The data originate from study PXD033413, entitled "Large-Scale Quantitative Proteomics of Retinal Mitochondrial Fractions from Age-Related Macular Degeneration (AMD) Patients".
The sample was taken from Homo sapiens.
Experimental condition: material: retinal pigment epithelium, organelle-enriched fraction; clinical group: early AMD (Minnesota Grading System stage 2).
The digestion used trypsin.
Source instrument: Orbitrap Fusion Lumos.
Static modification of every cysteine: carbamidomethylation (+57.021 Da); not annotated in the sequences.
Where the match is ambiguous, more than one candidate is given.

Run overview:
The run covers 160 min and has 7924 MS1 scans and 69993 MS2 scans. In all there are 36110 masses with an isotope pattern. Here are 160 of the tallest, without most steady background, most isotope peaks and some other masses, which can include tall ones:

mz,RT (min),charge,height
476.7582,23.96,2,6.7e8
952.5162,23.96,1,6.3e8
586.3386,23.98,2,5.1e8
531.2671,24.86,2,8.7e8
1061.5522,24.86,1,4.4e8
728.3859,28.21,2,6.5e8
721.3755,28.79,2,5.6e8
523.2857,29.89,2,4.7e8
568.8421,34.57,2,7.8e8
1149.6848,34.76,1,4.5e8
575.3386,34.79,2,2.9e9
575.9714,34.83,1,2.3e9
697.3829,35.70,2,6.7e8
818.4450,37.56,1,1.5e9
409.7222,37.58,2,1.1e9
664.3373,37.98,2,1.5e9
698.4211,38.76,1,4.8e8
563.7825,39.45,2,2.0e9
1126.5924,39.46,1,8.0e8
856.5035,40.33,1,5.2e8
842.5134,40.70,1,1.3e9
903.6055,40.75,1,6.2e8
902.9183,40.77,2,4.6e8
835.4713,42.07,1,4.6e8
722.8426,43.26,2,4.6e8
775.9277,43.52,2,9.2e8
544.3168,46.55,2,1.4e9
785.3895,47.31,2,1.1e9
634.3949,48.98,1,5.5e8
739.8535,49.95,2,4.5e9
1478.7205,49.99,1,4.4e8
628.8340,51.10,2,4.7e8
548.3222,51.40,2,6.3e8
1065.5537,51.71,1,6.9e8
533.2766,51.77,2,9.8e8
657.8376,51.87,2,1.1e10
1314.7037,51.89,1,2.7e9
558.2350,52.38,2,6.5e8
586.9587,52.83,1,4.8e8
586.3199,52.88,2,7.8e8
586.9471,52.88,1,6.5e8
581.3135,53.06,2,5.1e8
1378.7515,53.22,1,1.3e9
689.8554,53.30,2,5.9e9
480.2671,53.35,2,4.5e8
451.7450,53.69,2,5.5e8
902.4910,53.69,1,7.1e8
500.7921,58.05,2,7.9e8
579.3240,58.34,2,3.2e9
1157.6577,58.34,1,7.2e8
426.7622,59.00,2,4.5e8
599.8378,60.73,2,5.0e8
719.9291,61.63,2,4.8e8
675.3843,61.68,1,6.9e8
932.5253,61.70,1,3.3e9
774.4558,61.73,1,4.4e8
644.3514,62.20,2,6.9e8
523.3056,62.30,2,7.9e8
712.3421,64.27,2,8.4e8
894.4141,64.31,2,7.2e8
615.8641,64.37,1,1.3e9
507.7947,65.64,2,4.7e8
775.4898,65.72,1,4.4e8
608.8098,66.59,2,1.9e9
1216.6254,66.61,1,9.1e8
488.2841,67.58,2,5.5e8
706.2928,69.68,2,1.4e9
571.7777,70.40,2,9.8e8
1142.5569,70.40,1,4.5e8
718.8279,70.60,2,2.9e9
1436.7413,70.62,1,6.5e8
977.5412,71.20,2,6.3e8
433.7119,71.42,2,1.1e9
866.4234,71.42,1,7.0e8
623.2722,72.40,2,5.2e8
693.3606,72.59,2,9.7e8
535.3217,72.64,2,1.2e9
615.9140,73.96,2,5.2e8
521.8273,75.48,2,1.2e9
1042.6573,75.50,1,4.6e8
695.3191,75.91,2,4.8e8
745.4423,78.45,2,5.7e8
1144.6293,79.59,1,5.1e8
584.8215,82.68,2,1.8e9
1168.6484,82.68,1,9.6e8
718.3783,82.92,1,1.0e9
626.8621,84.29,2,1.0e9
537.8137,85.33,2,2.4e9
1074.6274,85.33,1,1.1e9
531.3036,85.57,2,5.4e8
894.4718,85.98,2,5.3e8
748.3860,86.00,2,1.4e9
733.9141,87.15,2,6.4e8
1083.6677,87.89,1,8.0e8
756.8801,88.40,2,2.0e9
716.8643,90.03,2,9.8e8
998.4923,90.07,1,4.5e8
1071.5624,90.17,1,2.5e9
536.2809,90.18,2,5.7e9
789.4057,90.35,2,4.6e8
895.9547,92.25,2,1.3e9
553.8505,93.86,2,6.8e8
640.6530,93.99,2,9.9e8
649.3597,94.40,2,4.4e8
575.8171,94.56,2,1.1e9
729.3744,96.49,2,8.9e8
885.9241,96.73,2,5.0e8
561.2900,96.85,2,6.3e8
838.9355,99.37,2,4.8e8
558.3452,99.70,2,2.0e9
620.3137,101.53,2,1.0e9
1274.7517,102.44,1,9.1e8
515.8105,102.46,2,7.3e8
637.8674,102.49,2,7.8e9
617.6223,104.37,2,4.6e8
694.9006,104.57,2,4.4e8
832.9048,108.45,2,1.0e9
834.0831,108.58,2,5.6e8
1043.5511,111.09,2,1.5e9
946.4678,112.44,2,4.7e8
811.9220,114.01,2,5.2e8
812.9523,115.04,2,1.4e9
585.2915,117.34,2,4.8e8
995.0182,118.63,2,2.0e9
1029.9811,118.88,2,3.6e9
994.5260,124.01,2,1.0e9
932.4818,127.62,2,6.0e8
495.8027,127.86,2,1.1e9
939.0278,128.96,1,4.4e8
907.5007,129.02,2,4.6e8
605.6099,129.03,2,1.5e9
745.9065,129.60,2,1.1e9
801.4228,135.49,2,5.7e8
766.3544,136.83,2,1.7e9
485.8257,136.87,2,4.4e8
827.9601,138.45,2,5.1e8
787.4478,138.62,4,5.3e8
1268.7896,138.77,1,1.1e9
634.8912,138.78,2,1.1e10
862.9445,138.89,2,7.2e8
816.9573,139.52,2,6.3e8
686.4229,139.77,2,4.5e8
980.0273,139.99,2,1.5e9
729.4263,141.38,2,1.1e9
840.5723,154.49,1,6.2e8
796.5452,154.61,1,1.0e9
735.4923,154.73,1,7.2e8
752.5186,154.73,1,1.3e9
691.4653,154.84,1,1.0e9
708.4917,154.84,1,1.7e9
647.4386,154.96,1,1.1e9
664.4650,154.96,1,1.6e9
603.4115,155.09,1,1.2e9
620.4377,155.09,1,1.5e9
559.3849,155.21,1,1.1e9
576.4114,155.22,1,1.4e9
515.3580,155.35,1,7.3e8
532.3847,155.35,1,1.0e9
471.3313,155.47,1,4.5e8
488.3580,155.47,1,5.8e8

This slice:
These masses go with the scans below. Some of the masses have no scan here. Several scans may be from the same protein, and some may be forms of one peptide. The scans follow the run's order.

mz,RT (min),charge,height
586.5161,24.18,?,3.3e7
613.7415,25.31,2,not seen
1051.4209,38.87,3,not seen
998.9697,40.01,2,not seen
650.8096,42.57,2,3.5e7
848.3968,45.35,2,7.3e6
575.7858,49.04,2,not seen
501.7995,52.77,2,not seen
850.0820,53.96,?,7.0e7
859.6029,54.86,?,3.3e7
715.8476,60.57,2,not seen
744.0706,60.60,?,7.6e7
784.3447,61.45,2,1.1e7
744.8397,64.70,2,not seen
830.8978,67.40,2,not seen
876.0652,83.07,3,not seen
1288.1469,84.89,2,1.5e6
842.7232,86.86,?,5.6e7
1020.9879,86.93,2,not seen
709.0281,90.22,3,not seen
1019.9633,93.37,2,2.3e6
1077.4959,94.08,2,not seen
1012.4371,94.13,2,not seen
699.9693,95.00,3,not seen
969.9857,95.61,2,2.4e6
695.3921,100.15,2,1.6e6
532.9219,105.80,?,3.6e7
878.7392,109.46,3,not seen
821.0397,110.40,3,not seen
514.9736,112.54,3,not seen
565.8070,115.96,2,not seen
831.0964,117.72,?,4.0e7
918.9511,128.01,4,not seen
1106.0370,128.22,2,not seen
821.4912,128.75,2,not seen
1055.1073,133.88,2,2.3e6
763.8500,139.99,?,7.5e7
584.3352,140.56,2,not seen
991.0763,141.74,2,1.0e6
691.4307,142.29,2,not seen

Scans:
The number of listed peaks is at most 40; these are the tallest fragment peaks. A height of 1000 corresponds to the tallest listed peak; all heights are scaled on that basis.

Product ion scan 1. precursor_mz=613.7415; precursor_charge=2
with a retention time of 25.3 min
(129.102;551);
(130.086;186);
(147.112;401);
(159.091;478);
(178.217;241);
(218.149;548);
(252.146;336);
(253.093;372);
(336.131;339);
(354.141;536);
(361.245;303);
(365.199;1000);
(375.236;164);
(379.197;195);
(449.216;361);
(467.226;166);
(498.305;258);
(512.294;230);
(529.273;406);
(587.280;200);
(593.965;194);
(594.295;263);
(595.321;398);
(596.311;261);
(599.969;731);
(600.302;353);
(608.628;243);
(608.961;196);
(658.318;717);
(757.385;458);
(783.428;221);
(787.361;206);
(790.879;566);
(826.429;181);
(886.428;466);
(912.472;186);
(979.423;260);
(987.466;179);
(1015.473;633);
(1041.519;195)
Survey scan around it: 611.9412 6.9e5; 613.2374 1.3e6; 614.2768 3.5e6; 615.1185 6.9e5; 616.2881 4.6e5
Peak labels: 147.112: y1 +K, 218.149: y2 +A, 979.423: y8, 129.102: y1-H2O, 130.086: y1-NH3
Putative IDs:
  CSPCCACLAK (0.90)
Source protein: Sodium/potassium/calcium exchanger 5 (SLC24A5, Q71RS6)

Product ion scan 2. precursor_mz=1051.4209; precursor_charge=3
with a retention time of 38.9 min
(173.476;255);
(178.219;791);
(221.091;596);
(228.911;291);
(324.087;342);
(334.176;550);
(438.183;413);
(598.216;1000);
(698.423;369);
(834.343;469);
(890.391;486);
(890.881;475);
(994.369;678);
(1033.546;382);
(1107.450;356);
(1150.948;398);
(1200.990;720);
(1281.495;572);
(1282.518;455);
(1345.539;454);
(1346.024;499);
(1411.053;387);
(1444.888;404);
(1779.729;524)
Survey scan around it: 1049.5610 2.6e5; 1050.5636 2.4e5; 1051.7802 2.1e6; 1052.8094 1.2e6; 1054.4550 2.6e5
Peak labels: 438.183: y3 +CMK, 598.216: y4 +C, 834.343: y6 +HV, 994.369: y7 +C, 1107.450: y8 +L, 890.391: y14++, 1200.990: y20++, 1345.539: y22++ +EC, 221.091: b2 +YG, 334.176: b3 +L, 1150.948: b20-H2O++
Putative IDs:
  YGLEECTCASSDGKDDKELCHVCCMK (0.90)
Source protein: Disintegrin and metalloproteinase domain-containing protein 10 (ADAM10, O14672)

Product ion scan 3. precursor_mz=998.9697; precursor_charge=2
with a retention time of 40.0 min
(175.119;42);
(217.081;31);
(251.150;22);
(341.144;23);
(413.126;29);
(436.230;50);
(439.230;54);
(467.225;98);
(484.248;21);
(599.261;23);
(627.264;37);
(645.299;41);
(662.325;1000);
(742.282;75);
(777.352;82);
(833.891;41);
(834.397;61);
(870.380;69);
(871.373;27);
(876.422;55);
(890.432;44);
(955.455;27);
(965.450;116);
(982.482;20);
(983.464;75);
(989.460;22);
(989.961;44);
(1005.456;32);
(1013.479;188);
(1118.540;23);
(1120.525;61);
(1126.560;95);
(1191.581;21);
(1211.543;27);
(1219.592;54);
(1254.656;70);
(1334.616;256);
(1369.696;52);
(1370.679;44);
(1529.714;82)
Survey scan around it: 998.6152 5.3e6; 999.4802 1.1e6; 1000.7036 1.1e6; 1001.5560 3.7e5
Peak labels: none made
Putative IDs: not identified

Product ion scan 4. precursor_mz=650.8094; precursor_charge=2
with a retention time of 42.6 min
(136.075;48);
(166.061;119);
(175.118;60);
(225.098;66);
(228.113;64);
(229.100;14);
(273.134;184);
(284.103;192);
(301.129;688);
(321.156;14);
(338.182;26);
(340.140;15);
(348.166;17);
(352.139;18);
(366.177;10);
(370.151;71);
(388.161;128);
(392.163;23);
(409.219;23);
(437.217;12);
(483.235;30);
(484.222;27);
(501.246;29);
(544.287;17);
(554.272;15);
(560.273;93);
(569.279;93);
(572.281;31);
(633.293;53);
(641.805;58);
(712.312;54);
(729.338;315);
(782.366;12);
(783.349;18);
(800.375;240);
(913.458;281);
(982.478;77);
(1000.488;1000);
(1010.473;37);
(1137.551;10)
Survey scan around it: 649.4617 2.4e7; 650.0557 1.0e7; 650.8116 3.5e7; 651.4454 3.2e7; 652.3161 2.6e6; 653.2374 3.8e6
Peak labels: 175.118: y1 +R, 338.182: y2 +Y, 729.338: y5 +PMY, 913.458: y7 +LA, 1000.488: y8 +S, 1137.551: y9 +H, 569.279: y9++, 301.129: b2 +YH, 388.161: b3 +S, 501.246: b4 +L, 572.281: b5 +A, 800.375: b7 +PM, 321.156: y2-NH3, 484.222: y3-NH3, 712.312: y5-NH3, 783.349: y6-NH3, 982.478: y8-H2O, 560.273: y9-H2O++, 370.151: b3-H2O, 483.235: b4-H2O, 554.272: b5-H2O, 782.366: b7-H2O, 273.134: a2, 544.287: a5, 641.805: precursor-H2O++, 225.098: internal HS, 229.100: internal PM, 392.163: internal PMY, 409.219: internal HSLA, 136.075: immonium Y
Putative IDs:
  YHSLAPMYYR (0.99)
Source protein: Ras-related protein Rab-5A (RAB5A, P20339) (or a close relative)

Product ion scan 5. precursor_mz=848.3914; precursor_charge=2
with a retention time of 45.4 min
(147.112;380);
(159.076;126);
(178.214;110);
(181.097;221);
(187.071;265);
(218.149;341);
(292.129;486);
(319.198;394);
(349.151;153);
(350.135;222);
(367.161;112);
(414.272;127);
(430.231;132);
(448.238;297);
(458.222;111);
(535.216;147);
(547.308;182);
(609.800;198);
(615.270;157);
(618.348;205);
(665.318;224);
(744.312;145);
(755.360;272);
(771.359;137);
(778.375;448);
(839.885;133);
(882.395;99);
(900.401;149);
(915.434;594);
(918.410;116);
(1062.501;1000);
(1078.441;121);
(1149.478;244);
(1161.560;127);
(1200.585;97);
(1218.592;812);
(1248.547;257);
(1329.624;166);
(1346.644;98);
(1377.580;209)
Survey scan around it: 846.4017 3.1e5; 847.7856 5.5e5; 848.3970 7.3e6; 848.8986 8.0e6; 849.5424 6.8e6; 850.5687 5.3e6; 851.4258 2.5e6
Peak labels: 147.112: y1 +K, 218.149: y2 +A, 319.198: y3 +T, 448.238: y4 +E, 547.308: y5 +V, 618.348: y6 +A, 778.375: y7 +C, 915.434: y8 +H, 458.222: y8++, 1062.501: y9 +F, 1161.560: y10 +V, 1218.592: y11 +G, 609.800: y11++, 1346.644: y12 +Q, 755.360: y13++ +Y, 187.071: b2 +GE, 350.135: b3 +Y, 535.216: b5 +QG, 918.410: b8 +VFH, 1078.441: b9 +C, 1149.478: b10 +A, 1248.547: b11 +V, 1377.580: b12 +E, 430.231: y4-H2O, 1200.585: y11-H2O, 1329.624: y12-NH3, 665.318: y12-NH3++, 900.401: b8-H2O, 159.076: a2, 839.885: precursor-NH3++, 292.129: internal YQ, 349.151: internal YQG
Putative IDs:
  GEYQGVFHCAVETAK (0.99)
Source protein: Mitochondrial dicarboxylate carrier (SLC25A10, Q9UBX3)

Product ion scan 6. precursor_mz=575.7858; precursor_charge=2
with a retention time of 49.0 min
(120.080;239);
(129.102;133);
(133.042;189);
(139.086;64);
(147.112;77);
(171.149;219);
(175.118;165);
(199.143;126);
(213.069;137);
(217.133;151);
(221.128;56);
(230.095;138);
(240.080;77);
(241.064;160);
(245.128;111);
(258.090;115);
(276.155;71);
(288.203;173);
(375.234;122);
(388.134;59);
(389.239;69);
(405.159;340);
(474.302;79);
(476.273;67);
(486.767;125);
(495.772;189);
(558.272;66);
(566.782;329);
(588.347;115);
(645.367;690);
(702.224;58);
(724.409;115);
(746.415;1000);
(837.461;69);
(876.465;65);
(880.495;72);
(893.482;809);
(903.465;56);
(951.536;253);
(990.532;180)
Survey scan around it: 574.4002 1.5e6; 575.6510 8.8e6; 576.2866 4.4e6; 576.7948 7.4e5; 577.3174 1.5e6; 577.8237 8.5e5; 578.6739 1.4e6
Peak labels: 175.118: y1 +R, 288.203: y2 +I, 375.234: y3 +S, 474.302: y4 +V, 588.347: y5 +N, 645.367: y6 +G, 746.415: y7 +T, 893.482: y8 +F, 990.532: y9 +P, 495.772: y9++, 258.090: b2 +CP, 405.159: b3 +F, 876.465: y8-NH3, 486.767: y9-H2O++, 240.080: b2-H2O, 133.042: a1, 230.095: a2, 566.782: precursor-H2O++, 217.133: internal PF-CO, 245.128: internal PF, 120.080: immonium F
Putative IDs:
  CPFTGNVSIR (0.99)
Source protein: Small ribosomal subunit protein uS17 (RPS11, P62280)

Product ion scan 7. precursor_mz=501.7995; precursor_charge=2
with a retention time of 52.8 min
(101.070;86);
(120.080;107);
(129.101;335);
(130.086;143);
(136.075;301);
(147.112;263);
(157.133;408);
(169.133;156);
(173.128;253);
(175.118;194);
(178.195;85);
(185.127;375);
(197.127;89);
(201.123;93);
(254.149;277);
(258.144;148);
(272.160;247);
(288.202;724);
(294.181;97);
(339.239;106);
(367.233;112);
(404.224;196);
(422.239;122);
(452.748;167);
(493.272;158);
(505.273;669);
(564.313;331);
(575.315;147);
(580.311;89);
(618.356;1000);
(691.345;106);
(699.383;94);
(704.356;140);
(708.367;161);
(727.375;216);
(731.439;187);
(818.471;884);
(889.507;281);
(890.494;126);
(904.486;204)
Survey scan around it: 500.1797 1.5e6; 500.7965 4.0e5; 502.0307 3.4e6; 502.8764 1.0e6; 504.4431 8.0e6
Peak labels: 175.118: y1 +R, 404.224: y4 +SAA, 505.273: y5 +T, 618.356: y6 +L, 731.439: y7 +I, 818.471: y8 +S, 889.507: y9 +A, 185.127: b2 +LA, 272.160: b3 +S, 254.149: b3-H2O, 367.233: b4-H2O, 157.133: a2, 173.128: internal SI-CO, 201.123: internal SI
Putative IDs:
  LASILTSAAR (0.99)
Source protein: Bifunctional coenzyme A synthase (COASY, Q13057)

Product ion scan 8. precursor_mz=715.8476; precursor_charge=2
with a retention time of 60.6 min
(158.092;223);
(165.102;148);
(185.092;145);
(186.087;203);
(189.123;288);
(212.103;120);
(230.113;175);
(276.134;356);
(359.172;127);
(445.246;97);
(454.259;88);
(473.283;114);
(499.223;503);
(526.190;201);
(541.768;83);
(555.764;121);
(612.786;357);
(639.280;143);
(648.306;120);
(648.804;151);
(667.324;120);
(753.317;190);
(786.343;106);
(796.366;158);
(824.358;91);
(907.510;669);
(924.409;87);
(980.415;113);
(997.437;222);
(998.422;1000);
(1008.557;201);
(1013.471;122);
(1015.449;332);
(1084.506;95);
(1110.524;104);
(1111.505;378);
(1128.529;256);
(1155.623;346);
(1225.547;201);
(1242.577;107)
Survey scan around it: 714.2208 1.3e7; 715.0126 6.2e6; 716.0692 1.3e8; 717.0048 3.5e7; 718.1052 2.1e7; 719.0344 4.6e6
Peak labels: 189.123: y2 +AV, 230.113: b2 +QT, 1015.449: b9, 1128.529: b10 +I, 1242.577: b11 +N, 924.409: y9-NH3, 212.103: b2-H2O, 359.172: b3-H2O, 667.324: b6-NH3, 796.366: b7-NH3, 997.437: b9-H2O, 998.422: b9-NH3, 499.223: b9-H2O++, 1110.524: b10-H2O, 1111.505: b10-NH3, 555.764: b10-H2O++, 1225.547: b11-NH3, 612.786: b11-H2O++, 648.306: b12-H2O++, 158.092: internal NA-CO, 186.087: internal NA, 648.804: b12-H2O++ M+1
Putative IDs:
  QTFIGHESDINAV (0.90)
Source protein: Guanine nucleotide-binding protein G(I)/G(S)/G(T) subunit beta-2 (GNB2, P62879)

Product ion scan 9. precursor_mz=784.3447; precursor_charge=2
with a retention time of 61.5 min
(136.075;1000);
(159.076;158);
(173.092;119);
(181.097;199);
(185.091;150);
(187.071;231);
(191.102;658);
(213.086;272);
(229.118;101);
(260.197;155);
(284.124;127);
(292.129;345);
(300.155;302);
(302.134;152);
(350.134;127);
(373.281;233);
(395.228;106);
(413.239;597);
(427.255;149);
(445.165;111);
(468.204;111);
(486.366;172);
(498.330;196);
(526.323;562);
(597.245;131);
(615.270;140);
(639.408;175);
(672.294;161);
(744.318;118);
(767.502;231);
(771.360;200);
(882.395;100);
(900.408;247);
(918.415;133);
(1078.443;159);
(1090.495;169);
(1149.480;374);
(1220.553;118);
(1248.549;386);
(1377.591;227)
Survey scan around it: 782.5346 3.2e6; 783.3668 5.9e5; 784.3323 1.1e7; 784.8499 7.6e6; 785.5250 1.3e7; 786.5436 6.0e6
Compared with scan 5, the neutral mass is about 128.09 Da lighter. Recurring here: scan 5's b2, b3, b8, b9, b10, b11 and b12. Moved by the same mass: that scan's y3 to 191.102 (y2 here), y11 to 1090.495 (y10 here).
Peak labels: 191.102: y2 +TA, 1090.495: y10, 187.071: b2 +GE, 350.134: b3 +Y, 918.415: b8, 1078.443: b9 +C, 1149.480: b10 +A, 1248.549: b11 +V, 1377.591: b12 +E, 173.092: y2-H2O, 302.134: y3-H2O, 900.408: b8-H2O, 159.076: a2, 1220.553: a11, 229.118: internal VE, 292.129: internal YQ, 300.155: internal AVE, 445.165: internal FHC, 468.204: internal HCAV, 136.075: immonium Y
Putative IDs:
  GEYQGVFHCAVETA (0.99)
Source protein: Mitochondrial dicarboxylate carrier (SLC25A10, Q9UBX3)

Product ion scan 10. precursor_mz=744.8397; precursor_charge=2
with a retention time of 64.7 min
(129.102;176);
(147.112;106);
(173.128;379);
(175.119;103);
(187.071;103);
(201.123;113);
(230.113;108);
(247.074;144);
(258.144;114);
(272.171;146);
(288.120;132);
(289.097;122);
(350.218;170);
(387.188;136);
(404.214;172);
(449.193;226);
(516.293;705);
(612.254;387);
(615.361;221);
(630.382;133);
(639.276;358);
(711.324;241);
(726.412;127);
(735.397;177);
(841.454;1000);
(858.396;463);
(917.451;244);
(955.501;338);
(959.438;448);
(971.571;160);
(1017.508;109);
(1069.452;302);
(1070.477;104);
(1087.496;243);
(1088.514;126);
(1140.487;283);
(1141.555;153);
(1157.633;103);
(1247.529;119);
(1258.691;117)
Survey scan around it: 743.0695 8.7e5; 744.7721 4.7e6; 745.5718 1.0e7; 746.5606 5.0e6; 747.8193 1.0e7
Peak labels: 175.119: y1 +R, 272.171: y2 +P, 516.293: y4 +PF, 615.361: y5 +V, 841.454: y7 +PE, 955.501: y8 +N, 1141.555: y10 +GE, 247.074: b2 +MD, 288.120: internal TGE
Putative IDs:
  MDTGENPEVPFPR (0.99)
Source protein: V-type proton ATPase 116 kDa subunit a 1 (ATP6V0A1, Q93050)

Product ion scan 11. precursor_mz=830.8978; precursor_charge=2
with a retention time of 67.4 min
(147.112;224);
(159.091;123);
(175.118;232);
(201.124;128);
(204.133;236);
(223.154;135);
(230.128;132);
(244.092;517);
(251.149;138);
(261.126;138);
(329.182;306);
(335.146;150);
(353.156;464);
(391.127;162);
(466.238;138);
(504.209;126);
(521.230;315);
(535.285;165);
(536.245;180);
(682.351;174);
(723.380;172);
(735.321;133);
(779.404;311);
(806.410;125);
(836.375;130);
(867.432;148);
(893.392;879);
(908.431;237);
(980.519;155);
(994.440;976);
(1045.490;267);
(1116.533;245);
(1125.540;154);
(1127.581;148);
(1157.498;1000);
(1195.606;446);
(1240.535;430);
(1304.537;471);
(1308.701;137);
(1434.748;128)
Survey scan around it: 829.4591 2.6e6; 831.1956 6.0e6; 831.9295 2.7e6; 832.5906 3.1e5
Peak labels: 147.112: y1 +K, 204.133: y2 +G, 536.245: y5 +TCA, 908.431: y8 +CLV, 1045.490: y9 +H, 1116.533: y10 +A, 1125.540: b10, 230.128: a2, 159.091: immonium W
Putative IDs:
  AWSSLAHCLVTCAGK (0.90)
Source protein: Intercellular adhesion molecule 4 (ICAM4, Q14773)
Likely also present: SQHINTLGQFWTTK (2+, m/z 830.92): 353.156: b3, 466.238: b4, 535.285: y4, 682.351: y5, 867.432: y7, 980.519: y8, 1195.606: y10

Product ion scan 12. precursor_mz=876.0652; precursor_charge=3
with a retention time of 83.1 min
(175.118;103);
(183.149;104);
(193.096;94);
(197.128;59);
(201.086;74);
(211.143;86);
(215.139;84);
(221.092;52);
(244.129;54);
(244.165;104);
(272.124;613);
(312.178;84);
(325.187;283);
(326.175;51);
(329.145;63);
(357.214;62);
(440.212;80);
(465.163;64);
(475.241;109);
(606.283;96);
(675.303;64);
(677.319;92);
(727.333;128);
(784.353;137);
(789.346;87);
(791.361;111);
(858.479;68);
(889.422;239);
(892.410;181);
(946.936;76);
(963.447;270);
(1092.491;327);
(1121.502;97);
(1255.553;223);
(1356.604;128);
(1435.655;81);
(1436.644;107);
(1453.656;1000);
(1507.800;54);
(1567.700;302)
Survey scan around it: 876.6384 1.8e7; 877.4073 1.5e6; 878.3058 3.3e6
Peak labels: 175.118: y1 +R, 312.178: y2 +H, 475.241: y3 +Y, 606.283: y4 +M, 677.319: y5 +A, 791.361: y6 +N, 892.410: y7 +T, 963.447: y8 +A, 1092.491: y9 +E, 1255.553: y10 +Y, 1356.604: y11 +T, 1453.656: y12 +P, 727.333: y12++, 1567.700: y13 +N, 784.353: y13++, 889.422: y15++ +PI, 946.936: y16++ +D, 1121.502: y19++ +GYE, 272.124: b3 +AAE, 1435.655: y12-H2O, 244.129: a3, 183.149: internal PI-CO, 193.096: internal GY-CO, 201.086: internal AE, 211.143: internal PI, 221.092: internal GY, 325.187: internal PIN, 440.212: internal DPIN, 465.163: internal GYED
Putative IDs:
  AAEIGYEDPINPTYEATNAMYHR (0.99)
Source protein: Proline dehydrogenase 1, mitochondrial (PRODH, O43272)

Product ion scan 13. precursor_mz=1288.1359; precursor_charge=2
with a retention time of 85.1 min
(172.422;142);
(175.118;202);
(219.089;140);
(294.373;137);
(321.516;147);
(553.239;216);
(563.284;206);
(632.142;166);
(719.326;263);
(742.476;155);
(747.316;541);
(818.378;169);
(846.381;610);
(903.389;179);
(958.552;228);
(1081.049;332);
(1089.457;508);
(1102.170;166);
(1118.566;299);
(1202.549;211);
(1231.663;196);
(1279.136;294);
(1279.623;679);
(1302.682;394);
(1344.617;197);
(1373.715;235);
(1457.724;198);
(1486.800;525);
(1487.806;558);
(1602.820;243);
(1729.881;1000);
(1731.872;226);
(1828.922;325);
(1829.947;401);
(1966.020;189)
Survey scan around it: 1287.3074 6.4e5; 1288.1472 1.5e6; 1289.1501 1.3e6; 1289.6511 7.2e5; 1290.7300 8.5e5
Peak labels: 175.118: y1 +R, 1118.566: y10, 1231.663: y11 +L, 1302.682: y12 +A, 1373.715: y13 +A, 1486.800: y14 +L, 1729.881: y17 +GAD, 1966.020: y19 +HV, 553.239: b5, 747.316: b7 +GH, 846.381: b8 +V, 1089.457: b11 +GAD, 1202.549: b12 +L, 1344.617: b14 +AA, 1457.724: b15 +L, 1279.136: precursor-H2O++, 1279.623: precursor-NH3++, 1487.806: y14 M+1
Putative IDs:
  ANETHGHVGADLAALCSEAALQAIR (0.90)
Source protein: Transitional endoplasmic reticulum ATPase (VCP, P55072)

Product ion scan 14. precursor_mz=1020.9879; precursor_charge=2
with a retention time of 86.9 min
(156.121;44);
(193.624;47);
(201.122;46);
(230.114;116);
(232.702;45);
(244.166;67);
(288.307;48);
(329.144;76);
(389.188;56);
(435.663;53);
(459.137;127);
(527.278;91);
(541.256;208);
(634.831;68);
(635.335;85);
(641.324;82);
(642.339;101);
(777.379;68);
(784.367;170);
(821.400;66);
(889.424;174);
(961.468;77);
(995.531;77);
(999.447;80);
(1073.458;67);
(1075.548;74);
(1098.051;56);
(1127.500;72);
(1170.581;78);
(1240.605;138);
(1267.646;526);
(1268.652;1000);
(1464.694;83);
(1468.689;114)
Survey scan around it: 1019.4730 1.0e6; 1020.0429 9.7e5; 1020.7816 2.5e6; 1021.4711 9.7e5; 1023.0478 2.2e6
Peak labels: 244.166: y2 +PK, 527.278: y5 +PEG, 784.367: y7 +PC, 999.447: y9 +TN, 1127.500: y10 +Q, 1240.605: y11 +I, 1468.689: y13 +DI, 329.144: b3 +QEA, 230.114: a2
Putative IDs:
  QEAMIDIIQTNPCPEGPK (0.90)
Source protein: FYN-binding protein 2 (FYB2, Q5VWT5)

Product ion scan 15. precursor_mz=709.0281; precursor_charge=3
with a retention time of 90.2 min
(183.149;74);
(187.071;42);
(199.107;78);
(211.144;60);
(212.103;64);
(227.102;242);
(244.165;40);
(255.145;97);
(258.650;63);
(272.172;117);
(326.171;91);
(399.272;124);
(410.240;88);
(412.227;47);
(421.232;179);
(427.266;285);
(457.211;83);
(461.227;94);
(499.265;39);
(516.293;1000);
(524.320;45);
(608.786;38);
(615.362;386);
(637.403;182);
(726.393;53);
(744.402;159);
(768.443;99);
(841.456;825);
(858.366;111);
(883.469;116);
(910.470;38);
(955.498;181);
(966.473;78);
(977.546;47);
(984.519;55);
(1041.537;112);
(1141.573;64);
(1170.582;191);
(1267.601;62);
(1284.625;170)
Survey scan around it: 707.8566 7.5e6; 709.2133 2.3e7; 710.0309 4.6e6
Relative to scan 10, the neutral mass is about 636.40 Da heavier. Recurring here: scan 10's y2, y4, y5, y7, y8 and y10. Shifted by that mass: scan 10's b2 to 883.469 (b8 here).
Peak labels: 272.172: y2 +PR, 516.293: y4 +PF, 258.650: y4++, 615.362: y5 +V, 744.402: y6 +E, 841.456: y7 +P, 421.232: y7++, 955.498: y8 +N, 1141.573: y10 +GE, 427.266: b4, 524.320: b5 +P, 637.403: b6 +I, 768.443: b7 +M, 883.469: b8 +D, 984.519: b9 +T, 1041.537: b10 +G, 1170.582: b11 +E, 1284.625: b12 +N, 255.145: y2-NH3, 499.265: y4-NH3, 726.393: y6-H2O, 412.227: y7-H2O++, 410.240: b4-NH3, 1267.601: b12-NH3, 399.272: a4, 183.149: internal IP-CO, 187.071: internal GE, 199.107: internal PE-CO, 211.144: internal IP, 212.103: internal NP, 227.102: internal PE, 326.171: internal PEV, 457.211: internal PIMD
Putative IDs:
  KANIPIMDTGENPEVPFPR (0.99)
Source protein: V-type proton ATPase 116 kDa subunit a 1 (ATP6V0A1, Q93050)

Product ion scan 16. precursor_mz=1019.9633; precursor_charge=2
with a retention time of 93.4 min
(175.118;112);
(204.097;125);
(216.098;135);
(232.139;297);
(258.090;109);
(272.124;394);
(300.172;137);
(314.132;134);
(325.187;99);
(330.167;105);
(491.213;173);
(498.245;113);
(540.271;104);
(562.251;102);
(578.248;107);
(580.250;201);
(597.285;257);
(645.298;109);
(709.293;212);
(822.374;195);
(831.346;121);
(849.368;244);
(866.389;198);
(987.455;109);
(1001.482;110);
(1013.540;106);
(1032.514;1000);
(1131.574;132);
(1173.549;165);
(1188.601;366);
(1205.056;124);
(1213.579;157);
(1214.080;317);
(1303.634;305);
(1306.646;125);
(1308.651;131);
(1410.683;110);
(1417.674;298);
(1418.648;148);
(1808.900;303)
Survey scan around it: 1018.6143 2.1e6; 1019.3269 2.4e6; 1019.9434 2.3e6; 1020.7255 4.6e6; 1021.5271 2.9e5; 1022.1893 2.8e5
Against scan 12, the neutral mass is about 587.26 Da lighter. Shared peaks include that scan's b3. Moved by the same mass: that scan's y6 to 204.097 (y2 here), y12 to 866.389 (y8 here).
Peak labels: 204.097: y2 +NA, 866.389: y8, 272.124: b3 +AAE, 849.368: b8, 1173.549: b11 +PIN, 831.346: b8-H2O
Putative IDs:
  AAEIGYEDPINPTYEATNA (0.60)
  something else (0.40)
Source protein: Proline dehydrogenase 1, mitochondrial (PRODH, O43272), if the peptide is right

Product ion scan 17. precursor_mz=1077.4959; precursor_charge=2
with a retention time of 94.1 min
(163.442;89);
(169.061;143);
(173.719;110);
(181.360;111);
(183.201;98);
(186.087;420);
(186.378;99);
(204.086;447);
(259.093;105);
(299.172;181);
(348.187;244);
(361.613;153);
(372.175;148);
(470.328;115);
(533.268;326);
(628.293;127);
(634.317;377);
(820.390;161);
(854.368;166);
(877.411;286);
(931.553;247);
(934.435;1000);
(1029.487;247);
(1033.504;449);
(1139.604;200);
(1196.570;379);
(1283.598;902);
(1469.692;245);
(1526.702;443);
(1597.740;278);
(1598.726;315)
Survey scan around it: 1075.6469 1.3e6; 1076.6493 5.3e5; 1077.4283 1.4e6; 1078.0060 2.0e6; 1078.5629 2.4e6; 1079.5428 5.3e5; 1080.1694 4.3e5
Peak labels: 348.187: y4, 533.268: y6 +GQ, 634.317: y7 +T, 820.390: y8 +W, 877.411: y9 +G, 934.435: y10 +G, 1033.504: y11 +V, 1196.570: y12 +Y, 1283.598: y13 +S, 1469.692: y14 +W, 1526.702: y15 +G, 1597.740: y16 +A, 186.087: b2 +GQ, 299.172: b3 +I, 628.293: b6 +EEA, 169.061: b2-NH3, 854.368: b8-NH3, 259.093: internal EE, 372.175: internal IEE
Putative IDs:
  GQIEEAGWSYVGGWTGQGGSK (0.99)
Source protein: ATP-dependent 6-phosphofructokinase, muscle type (PFKM, P08237)

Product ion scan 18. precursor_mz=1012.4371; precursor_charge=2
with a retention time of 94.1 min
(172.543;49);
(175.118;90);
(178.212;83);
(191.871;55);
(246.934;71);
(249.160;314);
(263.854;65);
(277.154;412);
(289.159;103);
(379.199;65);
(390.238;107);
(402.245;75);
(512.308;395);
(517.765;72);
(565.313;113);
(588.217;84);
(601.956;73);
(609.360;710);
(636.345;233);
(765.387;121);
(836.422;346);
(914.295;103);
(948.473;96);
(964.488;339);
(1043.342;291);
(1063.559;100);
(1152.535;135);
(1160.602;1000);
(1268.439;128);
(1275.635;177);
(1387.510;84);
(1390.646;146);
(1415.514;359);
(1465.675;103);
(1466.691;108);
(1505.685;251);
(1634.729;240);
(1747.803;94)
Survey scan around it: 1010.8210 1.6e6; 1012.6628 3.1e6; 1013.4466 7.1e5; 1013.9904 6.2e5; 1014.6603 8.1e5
Peak labels: 512.308: y5, 609.360: y6 +P, 914.295: b8, 1043.342: b9 +E, 1268.439: b11 +PQ, 1415.514: b12 +F, 379.199: internal PPPS
Putative IDs:
  GAHEDCDEEPQFPPPSVI (0.90)
Source protein: Electrogenic sodium bicarbonate cotransporter 4 (SLC4A5, Q9BY07)

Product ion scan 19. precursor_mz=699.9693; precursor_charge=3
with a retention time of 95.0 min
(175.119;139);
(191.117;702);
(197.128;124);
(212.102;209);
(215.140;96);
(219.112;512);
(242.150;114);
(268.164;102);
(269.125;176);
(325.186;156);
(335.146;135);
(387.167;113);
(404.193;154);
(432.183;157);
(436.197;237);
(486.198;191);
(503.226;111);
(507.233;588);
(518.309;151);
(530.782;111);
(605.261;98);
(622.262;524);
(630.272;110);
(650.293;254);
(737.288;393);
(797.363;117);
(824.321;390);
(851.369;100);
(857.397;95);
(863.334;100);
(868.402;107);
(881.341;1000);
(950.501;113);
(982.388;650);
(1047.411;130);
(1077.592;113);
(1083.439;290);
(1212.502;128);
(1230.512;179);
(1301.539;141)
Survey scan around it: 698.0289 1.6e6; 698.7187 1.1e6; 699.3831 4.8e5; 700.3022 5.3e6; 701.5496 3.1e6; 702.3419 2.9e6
Peak labels: 175.119: y1 +R, 335.146: y2 +C, 436.197: y3 +T, 507.233: y4 +A, 622.262: y5 +D, 737.288: y6 +D, 824.321: y7 +S, 881.341: y8 +G, 982.388: y9 +T, 1083.439: y10 +T, 1230.512: y11 +F, 1301.539: y12 +A, 219.112: b2 +AF, 797.363: b7, 868.402: b8 +A, 863.334: y8-H2O, 1212.502: y11-H2O, 851.369: b8-NH3, 191.117: a2, 212.102: internal PN, 269.125: internal PNG, 503.226: internal PNGYA, 650.293: internal PNGYAF
Putative IDs:
  AFFPNGYAFTTGSDDATCR (0.99)
Source protein: Guanine nucleotide-binding protein G(I)/G(S)/G(T) subunit beta-2 (GNB2, P62879)

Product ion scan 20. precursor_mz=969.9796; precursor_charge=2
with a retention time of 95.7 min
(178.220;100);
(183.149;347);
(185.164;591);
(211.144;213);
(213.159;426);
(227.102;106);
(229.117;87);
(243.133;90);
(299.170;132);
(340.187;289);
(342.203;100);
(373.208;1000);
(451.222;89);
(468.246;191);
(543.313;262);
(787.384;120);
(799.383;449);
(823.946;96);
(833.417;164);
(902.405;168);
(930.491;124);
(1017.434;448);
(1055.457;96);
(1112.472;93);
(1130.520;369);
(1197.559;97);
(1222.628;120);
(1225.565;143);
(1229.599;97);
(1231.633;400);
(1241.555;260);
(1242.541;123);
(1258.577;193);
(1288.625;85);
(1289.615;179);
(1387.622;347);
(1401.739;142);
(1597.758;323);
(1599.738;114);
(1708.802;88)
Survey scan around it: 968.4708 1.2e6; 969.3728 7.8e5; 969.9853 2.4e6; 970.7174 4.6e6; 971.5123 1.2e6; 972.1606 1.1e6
Peak labels: 373.208: y3 +PEK, 543.313: y5 +GL, 787.384: y7 +ED, 902.405: y8 +D, 1017.434: y9 +D, 1130.520: y10 +L, 1258.577: y11 +Q, 1387.622: y12 +E, 1597.758: y14 +PL, 799.383: y14++, 213.159: b2 +IV, 342.203: b3 +E, 1241.555: y11-NH3, 1708.802: y15-H2O, 185.164: a2, 183.149: internal PL-CO, 211.144: internal PL, 227.102: internal EP, 229.117: internal VE, 243.133: internal LE, 340.187: internal EPL, 468.246: internal PLEQ
Putative IDs:
  IVEPLEQLDDEDGLPEK (0.99)
Source protein: Splicing factor, proline- and glutamine-rich (SFPQ, P23246)

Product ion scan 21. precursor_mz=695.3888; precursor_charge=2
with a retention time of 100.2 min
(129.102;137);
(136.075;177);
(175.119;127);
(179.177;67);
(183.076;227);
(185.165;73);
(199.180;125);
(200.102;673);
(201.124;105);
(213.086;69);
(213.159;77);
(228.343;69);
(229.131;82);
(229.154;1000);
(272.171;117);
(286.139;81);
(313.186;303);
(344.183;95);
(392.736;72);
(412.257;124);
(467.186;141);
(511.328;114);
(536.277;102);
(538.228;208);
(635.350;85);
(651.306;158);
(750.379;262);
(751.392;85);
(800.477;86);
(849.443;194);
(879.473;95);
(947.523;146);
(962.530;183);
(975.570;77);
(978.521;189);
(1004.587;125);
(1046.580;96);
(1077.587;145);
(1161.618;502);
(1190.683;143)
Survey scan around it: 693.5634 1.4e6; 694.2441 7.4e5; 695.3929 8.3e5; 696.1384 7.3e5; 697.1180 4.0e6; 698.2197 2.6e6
Peak labels: none made
Putative IDs: no reliable match

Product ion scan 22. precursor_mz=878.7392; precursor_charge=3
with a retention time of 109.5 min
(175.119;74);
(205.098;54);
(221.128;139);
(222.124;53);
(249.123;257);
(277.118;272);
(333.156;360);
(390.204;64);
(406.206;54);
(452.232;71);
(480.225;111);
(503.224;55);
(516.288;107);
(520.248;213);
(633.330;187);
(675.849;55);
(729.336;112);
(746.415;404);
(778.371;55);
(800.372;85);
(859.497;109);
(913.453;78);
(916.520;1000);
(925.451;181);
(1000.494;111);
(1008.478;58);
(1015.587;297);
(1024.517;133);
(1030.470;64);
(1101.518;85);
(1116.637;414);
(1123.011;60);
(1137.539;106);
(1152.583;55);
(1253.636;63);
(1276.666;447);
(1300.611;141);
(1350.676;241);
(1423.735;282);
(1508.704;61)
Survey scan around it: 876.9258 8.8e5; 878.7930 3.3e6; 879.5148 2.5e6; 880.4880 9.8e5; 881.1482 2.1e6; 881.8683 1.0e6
Relative to scan 4, the neutral mass is about 1333.59 Da heavier. Shared peaks include scan 4's y1, y5, y7, y8 and y9.
Peak labels: 175.119: y1 +R, 729.336: y5, 800.372: y6 +A, 913.453: y7 +L, 1000.494: y8 +S, 1137.539: y9 +H, 1300.611: y10 +Y, 1123.011: y18++, 277.118: b2 +FE, 390.204: b3 +I, 249.123: a2
Putative IDs:
  FEIWDTAGQ[Deamidated]ERYHSLAPMYYR (0.90)
Source protein: Ras-related protein Rab-5A (RAB5A, P20339) (or a close relative)

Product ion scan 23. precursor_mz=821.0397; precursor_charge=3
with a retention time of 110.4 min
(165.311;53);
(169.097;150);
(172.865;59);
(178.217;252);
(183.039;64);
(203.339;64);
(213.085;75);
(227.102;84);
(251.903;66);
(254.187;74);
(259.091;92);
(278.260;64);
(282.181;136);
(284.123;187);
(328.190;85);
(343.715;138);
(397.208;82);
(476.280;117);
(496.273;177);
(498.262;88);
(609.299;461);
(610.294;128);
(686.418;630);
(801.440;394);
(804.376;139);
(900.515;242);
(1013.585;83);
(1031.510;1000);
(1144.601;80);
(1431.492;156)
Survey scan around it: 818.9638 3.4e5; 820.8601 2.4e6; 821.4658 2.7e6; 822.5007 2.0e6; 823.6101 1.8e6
Peak labels: 1031.510: y9, 1144.601: y10 +I
Putative IDs:
  LCHAQSRSM[Oxidation]N[Deamidated]DISLTPNTDQR (0.25)
  LCHAQ[Deamidated]SRSM[Oxidation]NDISLTPNTDQR (0.05)
  something else (0.70)
Source protein: Electrogenic sodium bicarbonate cotransporter 4 (SLC4A5, Q9BY07), if the peptide is right

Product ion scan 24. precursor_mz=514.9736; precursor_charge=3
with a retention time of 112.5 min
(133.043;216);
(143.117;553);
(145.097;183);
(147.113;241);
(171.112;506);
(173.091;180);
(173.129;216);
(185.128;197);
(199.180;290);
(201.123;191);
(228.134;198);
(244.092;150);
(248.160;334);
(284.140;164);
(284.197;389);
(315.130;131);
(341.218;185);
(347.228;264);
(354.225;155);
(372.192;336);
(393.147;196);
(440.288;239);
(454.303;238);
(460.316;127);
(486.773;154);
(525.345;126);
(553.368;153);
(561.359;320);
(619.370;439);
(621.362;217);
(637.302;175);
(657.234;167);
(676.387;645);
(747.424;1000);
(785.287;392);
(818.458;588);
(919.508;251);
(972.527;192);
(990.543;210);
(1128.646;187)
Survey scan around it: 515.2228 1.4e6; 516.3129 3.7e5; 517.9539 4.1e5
Peak labels: 147.113: y1 +K, 248.160: y2 +T, 347.228: y3 +V, 460.316: y4 +L, 561.359: y5 +T, 676.387: y6 +D, 747.424: y7 +A, 818.458: y8 +A, 919.508: y9 +T, 990.543: y10 +A, 171.112: b2 +VA, 284.197: b3 +L, 454.303: b5 +IG, 553.368: b6 +V, 972.527: y10-H2O, 486.773: y10-H2O++, 621.362: y13-H2O++, 143.117: a2, 145.097: internal AT-CO, 173.091: internal AT, 173.129: internal VT-CO, 185.128: internal AL, 201.123: internal VT, 228.134: internal GVA, 341.218: internal IGVA
Putative IDs:
  VALIGVATAADTLVTK (0.99)
Source protein: Palmitoyl-protein thioesterase ABHD10, mitochondrial (ABHD10, Q9NUJ1)

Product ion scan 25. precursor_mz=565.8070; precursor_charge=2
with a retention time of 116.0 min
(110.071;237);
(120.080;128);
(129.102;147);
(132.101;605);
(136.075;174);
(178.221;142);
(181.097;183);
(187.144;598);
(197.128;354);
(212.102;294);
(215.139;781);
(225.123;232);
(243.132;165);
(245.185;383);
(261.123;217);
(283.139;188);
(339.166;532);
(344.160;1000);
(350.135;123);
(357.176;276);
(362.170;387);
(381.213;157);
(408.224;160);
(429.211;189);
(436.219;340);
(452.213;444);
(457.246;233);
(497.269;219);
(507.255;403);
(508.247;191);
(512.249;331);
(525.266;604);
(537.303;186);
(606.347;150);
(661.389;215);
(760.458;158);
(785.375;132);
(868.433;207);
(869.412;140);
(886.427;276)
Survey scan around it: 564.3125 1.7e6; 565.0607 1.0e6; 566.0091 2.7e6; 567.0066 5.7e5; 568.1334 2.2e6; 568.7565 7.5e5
Peak labels: 132.101: y1 +I, 245.185: y2 +I, 606.347: y5 +PYT, 243.132: b2 +EI, 357.176: b3 +N, 525.266: b5 +PA, 785.375: b7 +PY, 886.427: b8 +T, 225.123: b2-H2O, 339.166: b3-H2O, 436.219: b4-H2O, 507.255: b5-H2O, 215.139: a2, 497.269: a5, 212.102: internal NP, 261.123: internal PY, 283.139: internal NPA, 344.160: internal PYT-H2O, 362.170: internal PYT, 429.211: internal PAPY, 136.075: immonium Y
Putative IDs:
  EINPAPYTII (0.99)
Source protein: V-type proton ATPase 116 kDa subunit a 1 (ATP6V0A1, Q93050) (or a close relative)

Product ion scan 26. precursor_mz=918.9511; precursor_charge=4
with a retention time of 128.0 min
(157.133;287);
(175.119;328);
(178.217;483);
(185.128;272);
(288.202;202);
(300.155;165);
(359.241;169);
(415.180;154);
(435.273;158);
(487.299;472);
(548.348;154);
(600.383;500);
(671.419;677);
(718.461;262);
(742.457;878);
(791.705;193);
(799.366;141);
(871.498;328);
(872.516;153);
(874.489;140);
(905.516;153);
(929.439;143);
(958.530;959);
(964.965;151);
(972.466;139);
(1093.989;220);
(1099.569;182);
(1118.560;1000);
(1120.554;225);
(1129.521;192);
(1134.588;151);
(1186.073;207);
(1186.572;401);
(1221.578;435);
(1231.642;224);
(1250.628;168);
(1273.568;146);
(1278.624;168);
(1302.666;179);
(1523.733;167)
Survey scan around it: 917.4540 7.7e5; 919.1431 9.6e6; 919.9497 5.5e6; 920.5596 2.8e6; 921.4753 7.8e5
Relative to scan 13, this peptide measures about 1097.52 Da heavier. Recurring here: that scan's y1, y10, y11 and y12.
Peak labels: 175.119: y1 +R, 288.202: y2 +I, 359.241: y3 +A, 487.299: y4 +Q, 600.383: y5 +L, 671.419: y6 +A, 742.457: y7 +A, 871.498: y8 +E, 958.530: y9 +S, 1118.560: y10 +C, 1231.642: y11 +L, 1302.666: y12 +A, 185.128: b2 +LA, 300.155: b3 +D, 415.180: b4 +D, 972.466: b18++, 1093.989: b21++ +GAD, 1186.073: b23++ +LA, 1221.578: b24++ +A, 157.133: a2, 1186.572: b23++ M+1
Putative IDs:
  LADDVDLEQVANETHGHVGADLAALCSEAALQAIR (0.99)
Source protein: Transitional endoplasmic reticulum ATPase (VCP, P55072)

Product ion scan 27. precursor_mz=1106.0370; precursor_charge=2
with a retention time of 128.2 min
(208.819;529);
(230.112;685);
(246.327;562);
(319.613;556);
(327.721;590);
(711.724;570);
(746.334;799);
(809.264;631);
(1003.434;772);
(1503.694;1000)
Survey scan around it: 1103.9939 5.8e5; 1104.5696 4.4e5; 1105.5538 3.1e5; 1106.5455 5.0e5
Peak labels: 746.334: b6, 1003.434: b8 +QE, 1503.694: b14
Putative IDs:
  GQFHEFQESTIGAAFLTQTV (0.60)
  something else (0.40)
Source protein: Ras-related protein Rab-5A (RAB5A, P20339), if the peptide is right

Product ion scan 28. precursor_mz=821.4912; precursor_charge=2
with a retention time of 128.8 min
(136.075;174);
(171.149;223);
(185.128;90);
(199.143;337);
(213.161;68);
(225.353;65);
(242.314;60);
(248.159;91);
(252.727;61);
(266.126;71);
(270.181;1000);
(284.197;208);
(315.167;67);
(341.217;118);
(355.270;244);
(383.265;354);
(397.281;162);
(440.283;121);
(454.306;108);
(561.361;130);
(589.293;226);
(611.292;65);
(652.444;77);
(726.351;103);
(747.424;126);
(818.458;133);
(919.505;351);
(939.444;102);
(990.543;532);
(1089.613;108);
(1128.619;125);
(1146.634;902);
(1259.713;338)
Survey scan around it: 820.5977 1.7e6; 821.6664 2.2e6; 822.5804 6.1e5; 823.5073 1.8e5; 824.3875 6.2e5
Relative to scan 24, the neutral mass is about 99.07 Da heavier. Recurring here: scan 24's y2, y5, y7, y8, y9 and y10. Moved by the same mass: that scan's b2 to 270.181 (b3 here), b3 to 383.265 (b4 here), b6 to 652.444 (b7 here).
Peak labels: 248.159: y2 +TK, 561.361: y5 +TLV, 747.424: y7 +AD, 818.458: y8 +A, 919.505: y9 +T, 990.543: y10 +A, 1089.613: y11 +V, 1146.634: y12 +G, 1259.713: y13 +I, 199.143: b2 +VV, 270.181: b3 +A, 383.265: b4 +L, 652.444: b7 +IGV, 1128.619: y12-H2O, 171.149: a2, 355.270: a4, 185.128: internal AL, 213.161: internal LV, 284.197: internal VAL, 315.167: internal ATAA, 341.217: internal IGVA, 397.281: internal VALI
Putative IDs:
  VVALIGVATAADTLVTK (0.99)
Source protein: Palmitoyl-protein thioesterase ABHD10, mitochondrial (ABHD10, Q9NUJ1)

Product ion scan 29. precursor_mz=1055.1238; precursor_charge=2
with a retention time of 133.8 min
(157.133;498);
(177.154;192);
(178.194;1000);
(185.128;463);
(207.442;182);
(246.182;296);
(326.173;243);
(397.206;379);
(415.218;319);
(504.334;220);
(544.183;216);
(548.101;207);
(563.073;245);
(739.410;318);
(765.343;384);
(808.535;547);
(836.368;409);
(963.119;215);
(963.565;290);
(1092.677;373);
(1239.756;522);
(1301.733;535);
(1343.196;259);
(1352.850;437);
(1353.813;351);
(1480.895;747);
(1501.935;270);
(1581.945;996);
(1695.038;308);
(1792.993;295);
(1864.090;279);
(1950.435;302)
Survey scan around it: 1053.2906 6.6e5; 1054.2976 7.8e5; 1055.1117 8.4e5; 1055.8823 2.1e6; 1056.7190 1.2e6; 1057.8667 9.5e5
Peak labels: 246.182: y2 +VK, 808.535: y8, 1092.677: y10 +QR, 1239.756: y11 +F, 1352.850: y12 +L, 1480.895: y14 +GA, 1581.945: y15 +T, 1695.038: y16 +L, 185.128: b2 +AL, 415.218: b4 +ET, 1301.733: b12, 1864.090: b18, 397.206: b4-H2O, 739.410: b8-H2O, 157.133: a2
Putative IDs:
  ALETLTGALFQRPPLIAAVK (0.90)
Source protein: H/ACA ribonucleoprotein complex subunit DKC1 (DKC1, O60832)

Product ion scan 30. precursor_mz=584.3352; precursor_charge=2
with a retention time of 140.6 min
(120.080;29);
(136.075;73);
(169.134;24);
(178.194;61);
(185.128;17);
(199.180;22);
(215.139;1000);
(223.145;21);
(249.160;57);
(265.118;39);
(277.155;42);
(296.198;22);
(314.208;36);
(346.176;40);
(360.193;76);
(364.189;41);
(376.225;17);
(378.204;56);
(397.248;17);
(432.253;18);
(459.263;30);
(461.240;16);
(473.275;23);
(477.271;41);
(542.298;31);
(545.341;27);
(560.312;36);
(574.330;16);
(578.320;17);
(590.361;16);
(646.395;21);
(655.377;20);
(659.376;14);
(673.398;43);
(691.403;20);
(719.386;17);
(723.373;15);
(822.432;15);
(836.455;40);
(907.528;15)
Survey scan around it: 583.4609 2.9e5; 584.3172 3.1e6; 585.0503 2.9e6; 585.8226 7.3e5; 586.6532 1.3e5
Peak labels: 215.139: y2 +PV, 314.208: y3 +V, 477.271: y4 +Y, 578.320: y5 +T, 277.155: b2 +LY, 378.204: b3 +T, 590.361: b5 +LV, 691.403: b6 +T, 296.198: y3-H2O, 459.263: y4-H2O, 560.312: y5-H2O, 659.376: y6-H2O, 360.193: b3-H2O, 473.275: b4-H2O, 673.398: b6-H2O, 836.455: b7-H2O, 249.160: a2, 265.118: internal YT, 346.176: internal VTY-H2O, 364.189: internal VTY, 461.240: internal TYVP, 136.075: immonium Y
Putative IDs:
  LYTLVTYVPV (0.99)
Source protein: Large ribosomal subunit protein eL31 (RPL31, P62899)

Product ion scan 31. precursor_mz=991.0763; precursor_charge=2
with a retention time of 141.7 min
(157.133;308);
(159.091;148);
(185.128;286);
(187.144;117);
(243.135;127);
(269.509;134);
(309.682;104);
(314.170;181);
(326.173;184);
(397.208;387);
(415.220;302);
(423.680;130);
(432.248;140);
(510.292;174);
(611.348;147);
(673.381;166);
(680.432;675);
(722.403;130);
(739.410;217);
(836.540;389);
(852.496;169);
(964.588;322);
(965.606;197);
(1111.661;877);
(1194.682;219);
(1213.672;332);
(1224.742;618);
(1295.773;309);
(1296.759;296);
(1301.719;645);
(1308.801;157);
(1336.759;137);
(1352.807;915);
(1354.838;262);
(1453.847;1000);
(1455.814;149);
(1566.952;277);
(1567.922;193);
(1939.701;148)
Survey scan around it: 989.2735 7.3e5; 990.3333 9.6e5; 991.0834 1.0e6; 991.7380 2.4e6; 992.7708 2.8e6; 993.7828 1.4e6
Against scan 29, the neutral mass is about 128.10 Da lighter. Recurring here: that scan's b2, b4 and b12. Moved by the same mass: scan 29's y8 to 680.432 (y7 here), y10 to 964.588 (y9 here), y11 to 1111.661 (y10 here), y12 to 1224.742 (y11 here), y14 to 1352.807 (y13 here).
Peak labels: 680.432: y7, 836.540: y8 +R, 964.588: y9 +Q, 1111.661: y10 +F, 1224.742: y11 +L, 1295.773: y12 +A, 1352.807: y13 +G, 1453.847: y14 +T, 1566.952: y15 +L, 185.128: b2 +AL, 314.170: b3 +E, 415.220: b4 +T, 1301.719: b12, 397.208: b4-H2O, 510.292: b5-H2O, 611.348: b6-H2O, 157.133: a2, 243.135: internal LE
Putative IDs:
  ALETLTGALFQRPPLIAAV (0.99)
Source protein: H/ACA ribonucleoprotein complex subunit DKC1 (DKC1, O60832)

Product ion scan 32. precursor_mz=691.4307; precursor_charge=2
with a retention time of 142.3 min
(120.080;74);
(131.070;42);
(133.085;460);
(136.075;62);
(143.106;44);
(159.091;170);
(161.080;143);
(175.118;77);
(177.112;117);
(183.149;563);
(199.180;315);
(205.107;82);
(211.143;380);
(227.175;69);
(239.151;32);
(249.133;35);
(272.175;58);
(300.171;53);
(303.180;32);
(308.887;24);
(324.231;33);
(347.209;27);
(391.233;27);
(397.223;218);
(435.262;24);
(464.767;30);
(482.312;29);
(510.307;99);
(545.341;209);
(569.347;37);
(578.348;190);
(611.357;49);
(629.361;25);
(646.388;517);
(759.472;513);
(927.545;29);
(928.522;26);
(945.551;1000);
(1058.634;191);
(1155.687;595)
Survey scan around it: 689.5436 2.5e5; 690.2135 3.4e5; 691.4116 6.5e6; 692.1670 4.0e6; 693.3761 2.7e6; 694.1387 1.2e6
Peak labels: 175.118: y1 +R, 303.180: y2 +Q, 945.551: y8, 1058.634: y9 +L, 1155.687: y10 +P, 578.348: y10++, 227.175: b2 +II, 324.231: b3 +P, 927.545: y8-H2O, 928.522: y8-NH3, 464.767: y8-NH3++, 569.347: y10-H2O++, 199.180: a2
Putative IDs:
  IIPLKKTPTSQR (0.35)
  LLPLLT[Dehydrated]GLFAVSR (0.10)
  LLPLLTGLFAVS[Dehydrated]R (0.05)
  something else (0.50)

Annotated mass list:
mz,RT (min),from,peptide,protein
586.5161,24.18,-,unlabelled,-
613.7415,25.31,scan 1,CSPCCACLAK,SLC24A5
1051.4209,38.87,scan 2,YGLEECTCASSDGKDDKELCHVCCMK,ADAM10
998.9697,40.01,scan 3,unlabelled,-
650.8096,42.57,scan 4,YHSLAPMYYR,RAB5A (or a close relative)
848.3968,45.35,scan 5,GEYQGVFHCAVETAK,SLC25A10
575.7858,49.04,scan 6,CPFTGNVSIR,RPS11
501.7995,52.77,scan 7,LASILTSAAR,COASY
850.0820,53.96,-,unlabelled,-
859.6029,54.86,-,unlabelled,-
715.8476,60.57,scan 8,QTFIGHESDINAV,GNB2
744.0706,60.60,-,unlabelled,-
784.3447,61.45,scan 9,GEYQGVFHCAVETA,SLC25A10
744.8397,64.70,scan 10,MDTGENPEVPFPR,ATP6V0A1
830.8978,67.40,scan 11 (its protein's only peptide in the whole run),AWSSLAHCLVTCAGK,ICAM4 (rests on one peptide)
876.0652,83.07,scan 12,AAEIGYEDPINPTYEATNAMYHR,PRODH
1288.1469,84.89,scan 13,ANETHGHVGADLAALCSEAALQAIR,VCP
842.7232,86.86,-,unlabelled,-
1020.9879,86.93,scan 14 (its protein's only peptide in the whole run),QEAMIDIIQTNPCPEGPK,FYB2 (rests on one peptide)
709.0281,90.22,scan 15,KANIPIMDTGENPEVPFPR,ATP6V0A1
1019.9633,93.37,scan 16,AAEIGYEDPINPTYEATNA (uncertain),"PRODH, if the peptide is right"
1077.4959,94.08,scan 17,GQIEEAGWSYVGGWTGQGGSK,PFKM
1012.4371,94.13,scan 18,GAHEDCDEEPQFPPPSVI,SLC4A5
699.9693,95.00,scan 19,AFFPNGYAFTTGSDDATCR,GNB2
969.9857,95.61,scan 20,IVEPLEQLDDEDGLPEK,SFPQ
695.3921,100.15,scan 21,unlabelled,-
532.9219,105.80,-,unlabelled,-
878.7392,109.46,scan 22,FEIWDTAGQ[Deamidated]ERYHSLAPMYYR,RAB5A (or a close relative)
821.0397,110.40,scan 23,LCHAQSRSM[Oxidation]N[Deamidated]DISLTPNTDQR (only a guess),"SLC4A5, if the peptide is right"
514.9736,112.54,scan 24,VALIGVATAADTLVTK,ABHD10
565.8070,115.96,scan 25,EINPAPYTII,ATP6V0A1 (or a close relative)
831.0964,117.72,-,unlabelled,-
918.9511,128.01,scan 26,LADDVDLEQVANETHGHVGADLAALCSEAALQAIR,VCP
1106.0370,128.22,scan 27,GQFHEFQESTIGAAFLTQTV (uncertain),"RAB5A, if the peptide is right"
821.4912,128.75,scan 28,VVALIGVATAADTLVTK,ABHD10
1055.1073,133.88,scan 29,ALETLTGALFQRPPLIAAVK,DKC1
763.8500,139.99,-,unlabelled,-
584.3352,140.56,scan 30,LYTLVTYVPV,RPL31
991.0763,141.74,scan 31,ALETLTGALFQRPPLIAAV,DKC1
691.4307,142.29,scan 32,IIPLKKTPTSQR (only a guess),-

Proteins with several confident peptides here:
- Scans 4 and 22: 2 peptides of Ras-related protein Rab-5A (RAB5A, P20339). These scans cover residues 71-91 of its 215 residues. Each could also come from a close relative. Scan 27 may belong here too.
- Scans 5 and 9: 2 peptides of Mitochondrial dicarboxylate carrier (SLC25A10, Q9UBX3). These scans cover residues 232-246 of its 287 residues.
- Scans 8 and 19: 2 peptides of Guanine nucleotide-binding protein G(I)/G(S)/G(T) subunit beta-2 (GNB2, P62879). These scans cover residues 220-251 of its 340 residues.
- Scans 10, 15 and 25: 3 peptides of V-type proton ATPase 116 kDa subunit a 1 (ATP6V0A1, Q93050). These scans cover residues 74-92 and 388-397 of its 837 residues. 1 of the peptides could also come from a close relative.
- Scans 13 and 26: 2 peptides of Transitional endoplasmic reticulum ATPase (VCP, P55072). These scans cover residues 390-424 of its 806 residues.
- Scans 24 and 28: 2 peptides of Palmitoyl-protein thioesterase ABHD10, mitochondrial (ABHD10, Q9NUJ1). These scans cover residues 169-185 of its 306 residues.
- Scans 29 and 31: 2 peptides of H/ACA ribonucleoprotein complex subunit DKC1 (DKC1, O60832). These scans cover residues 172-191 of its 514 residues.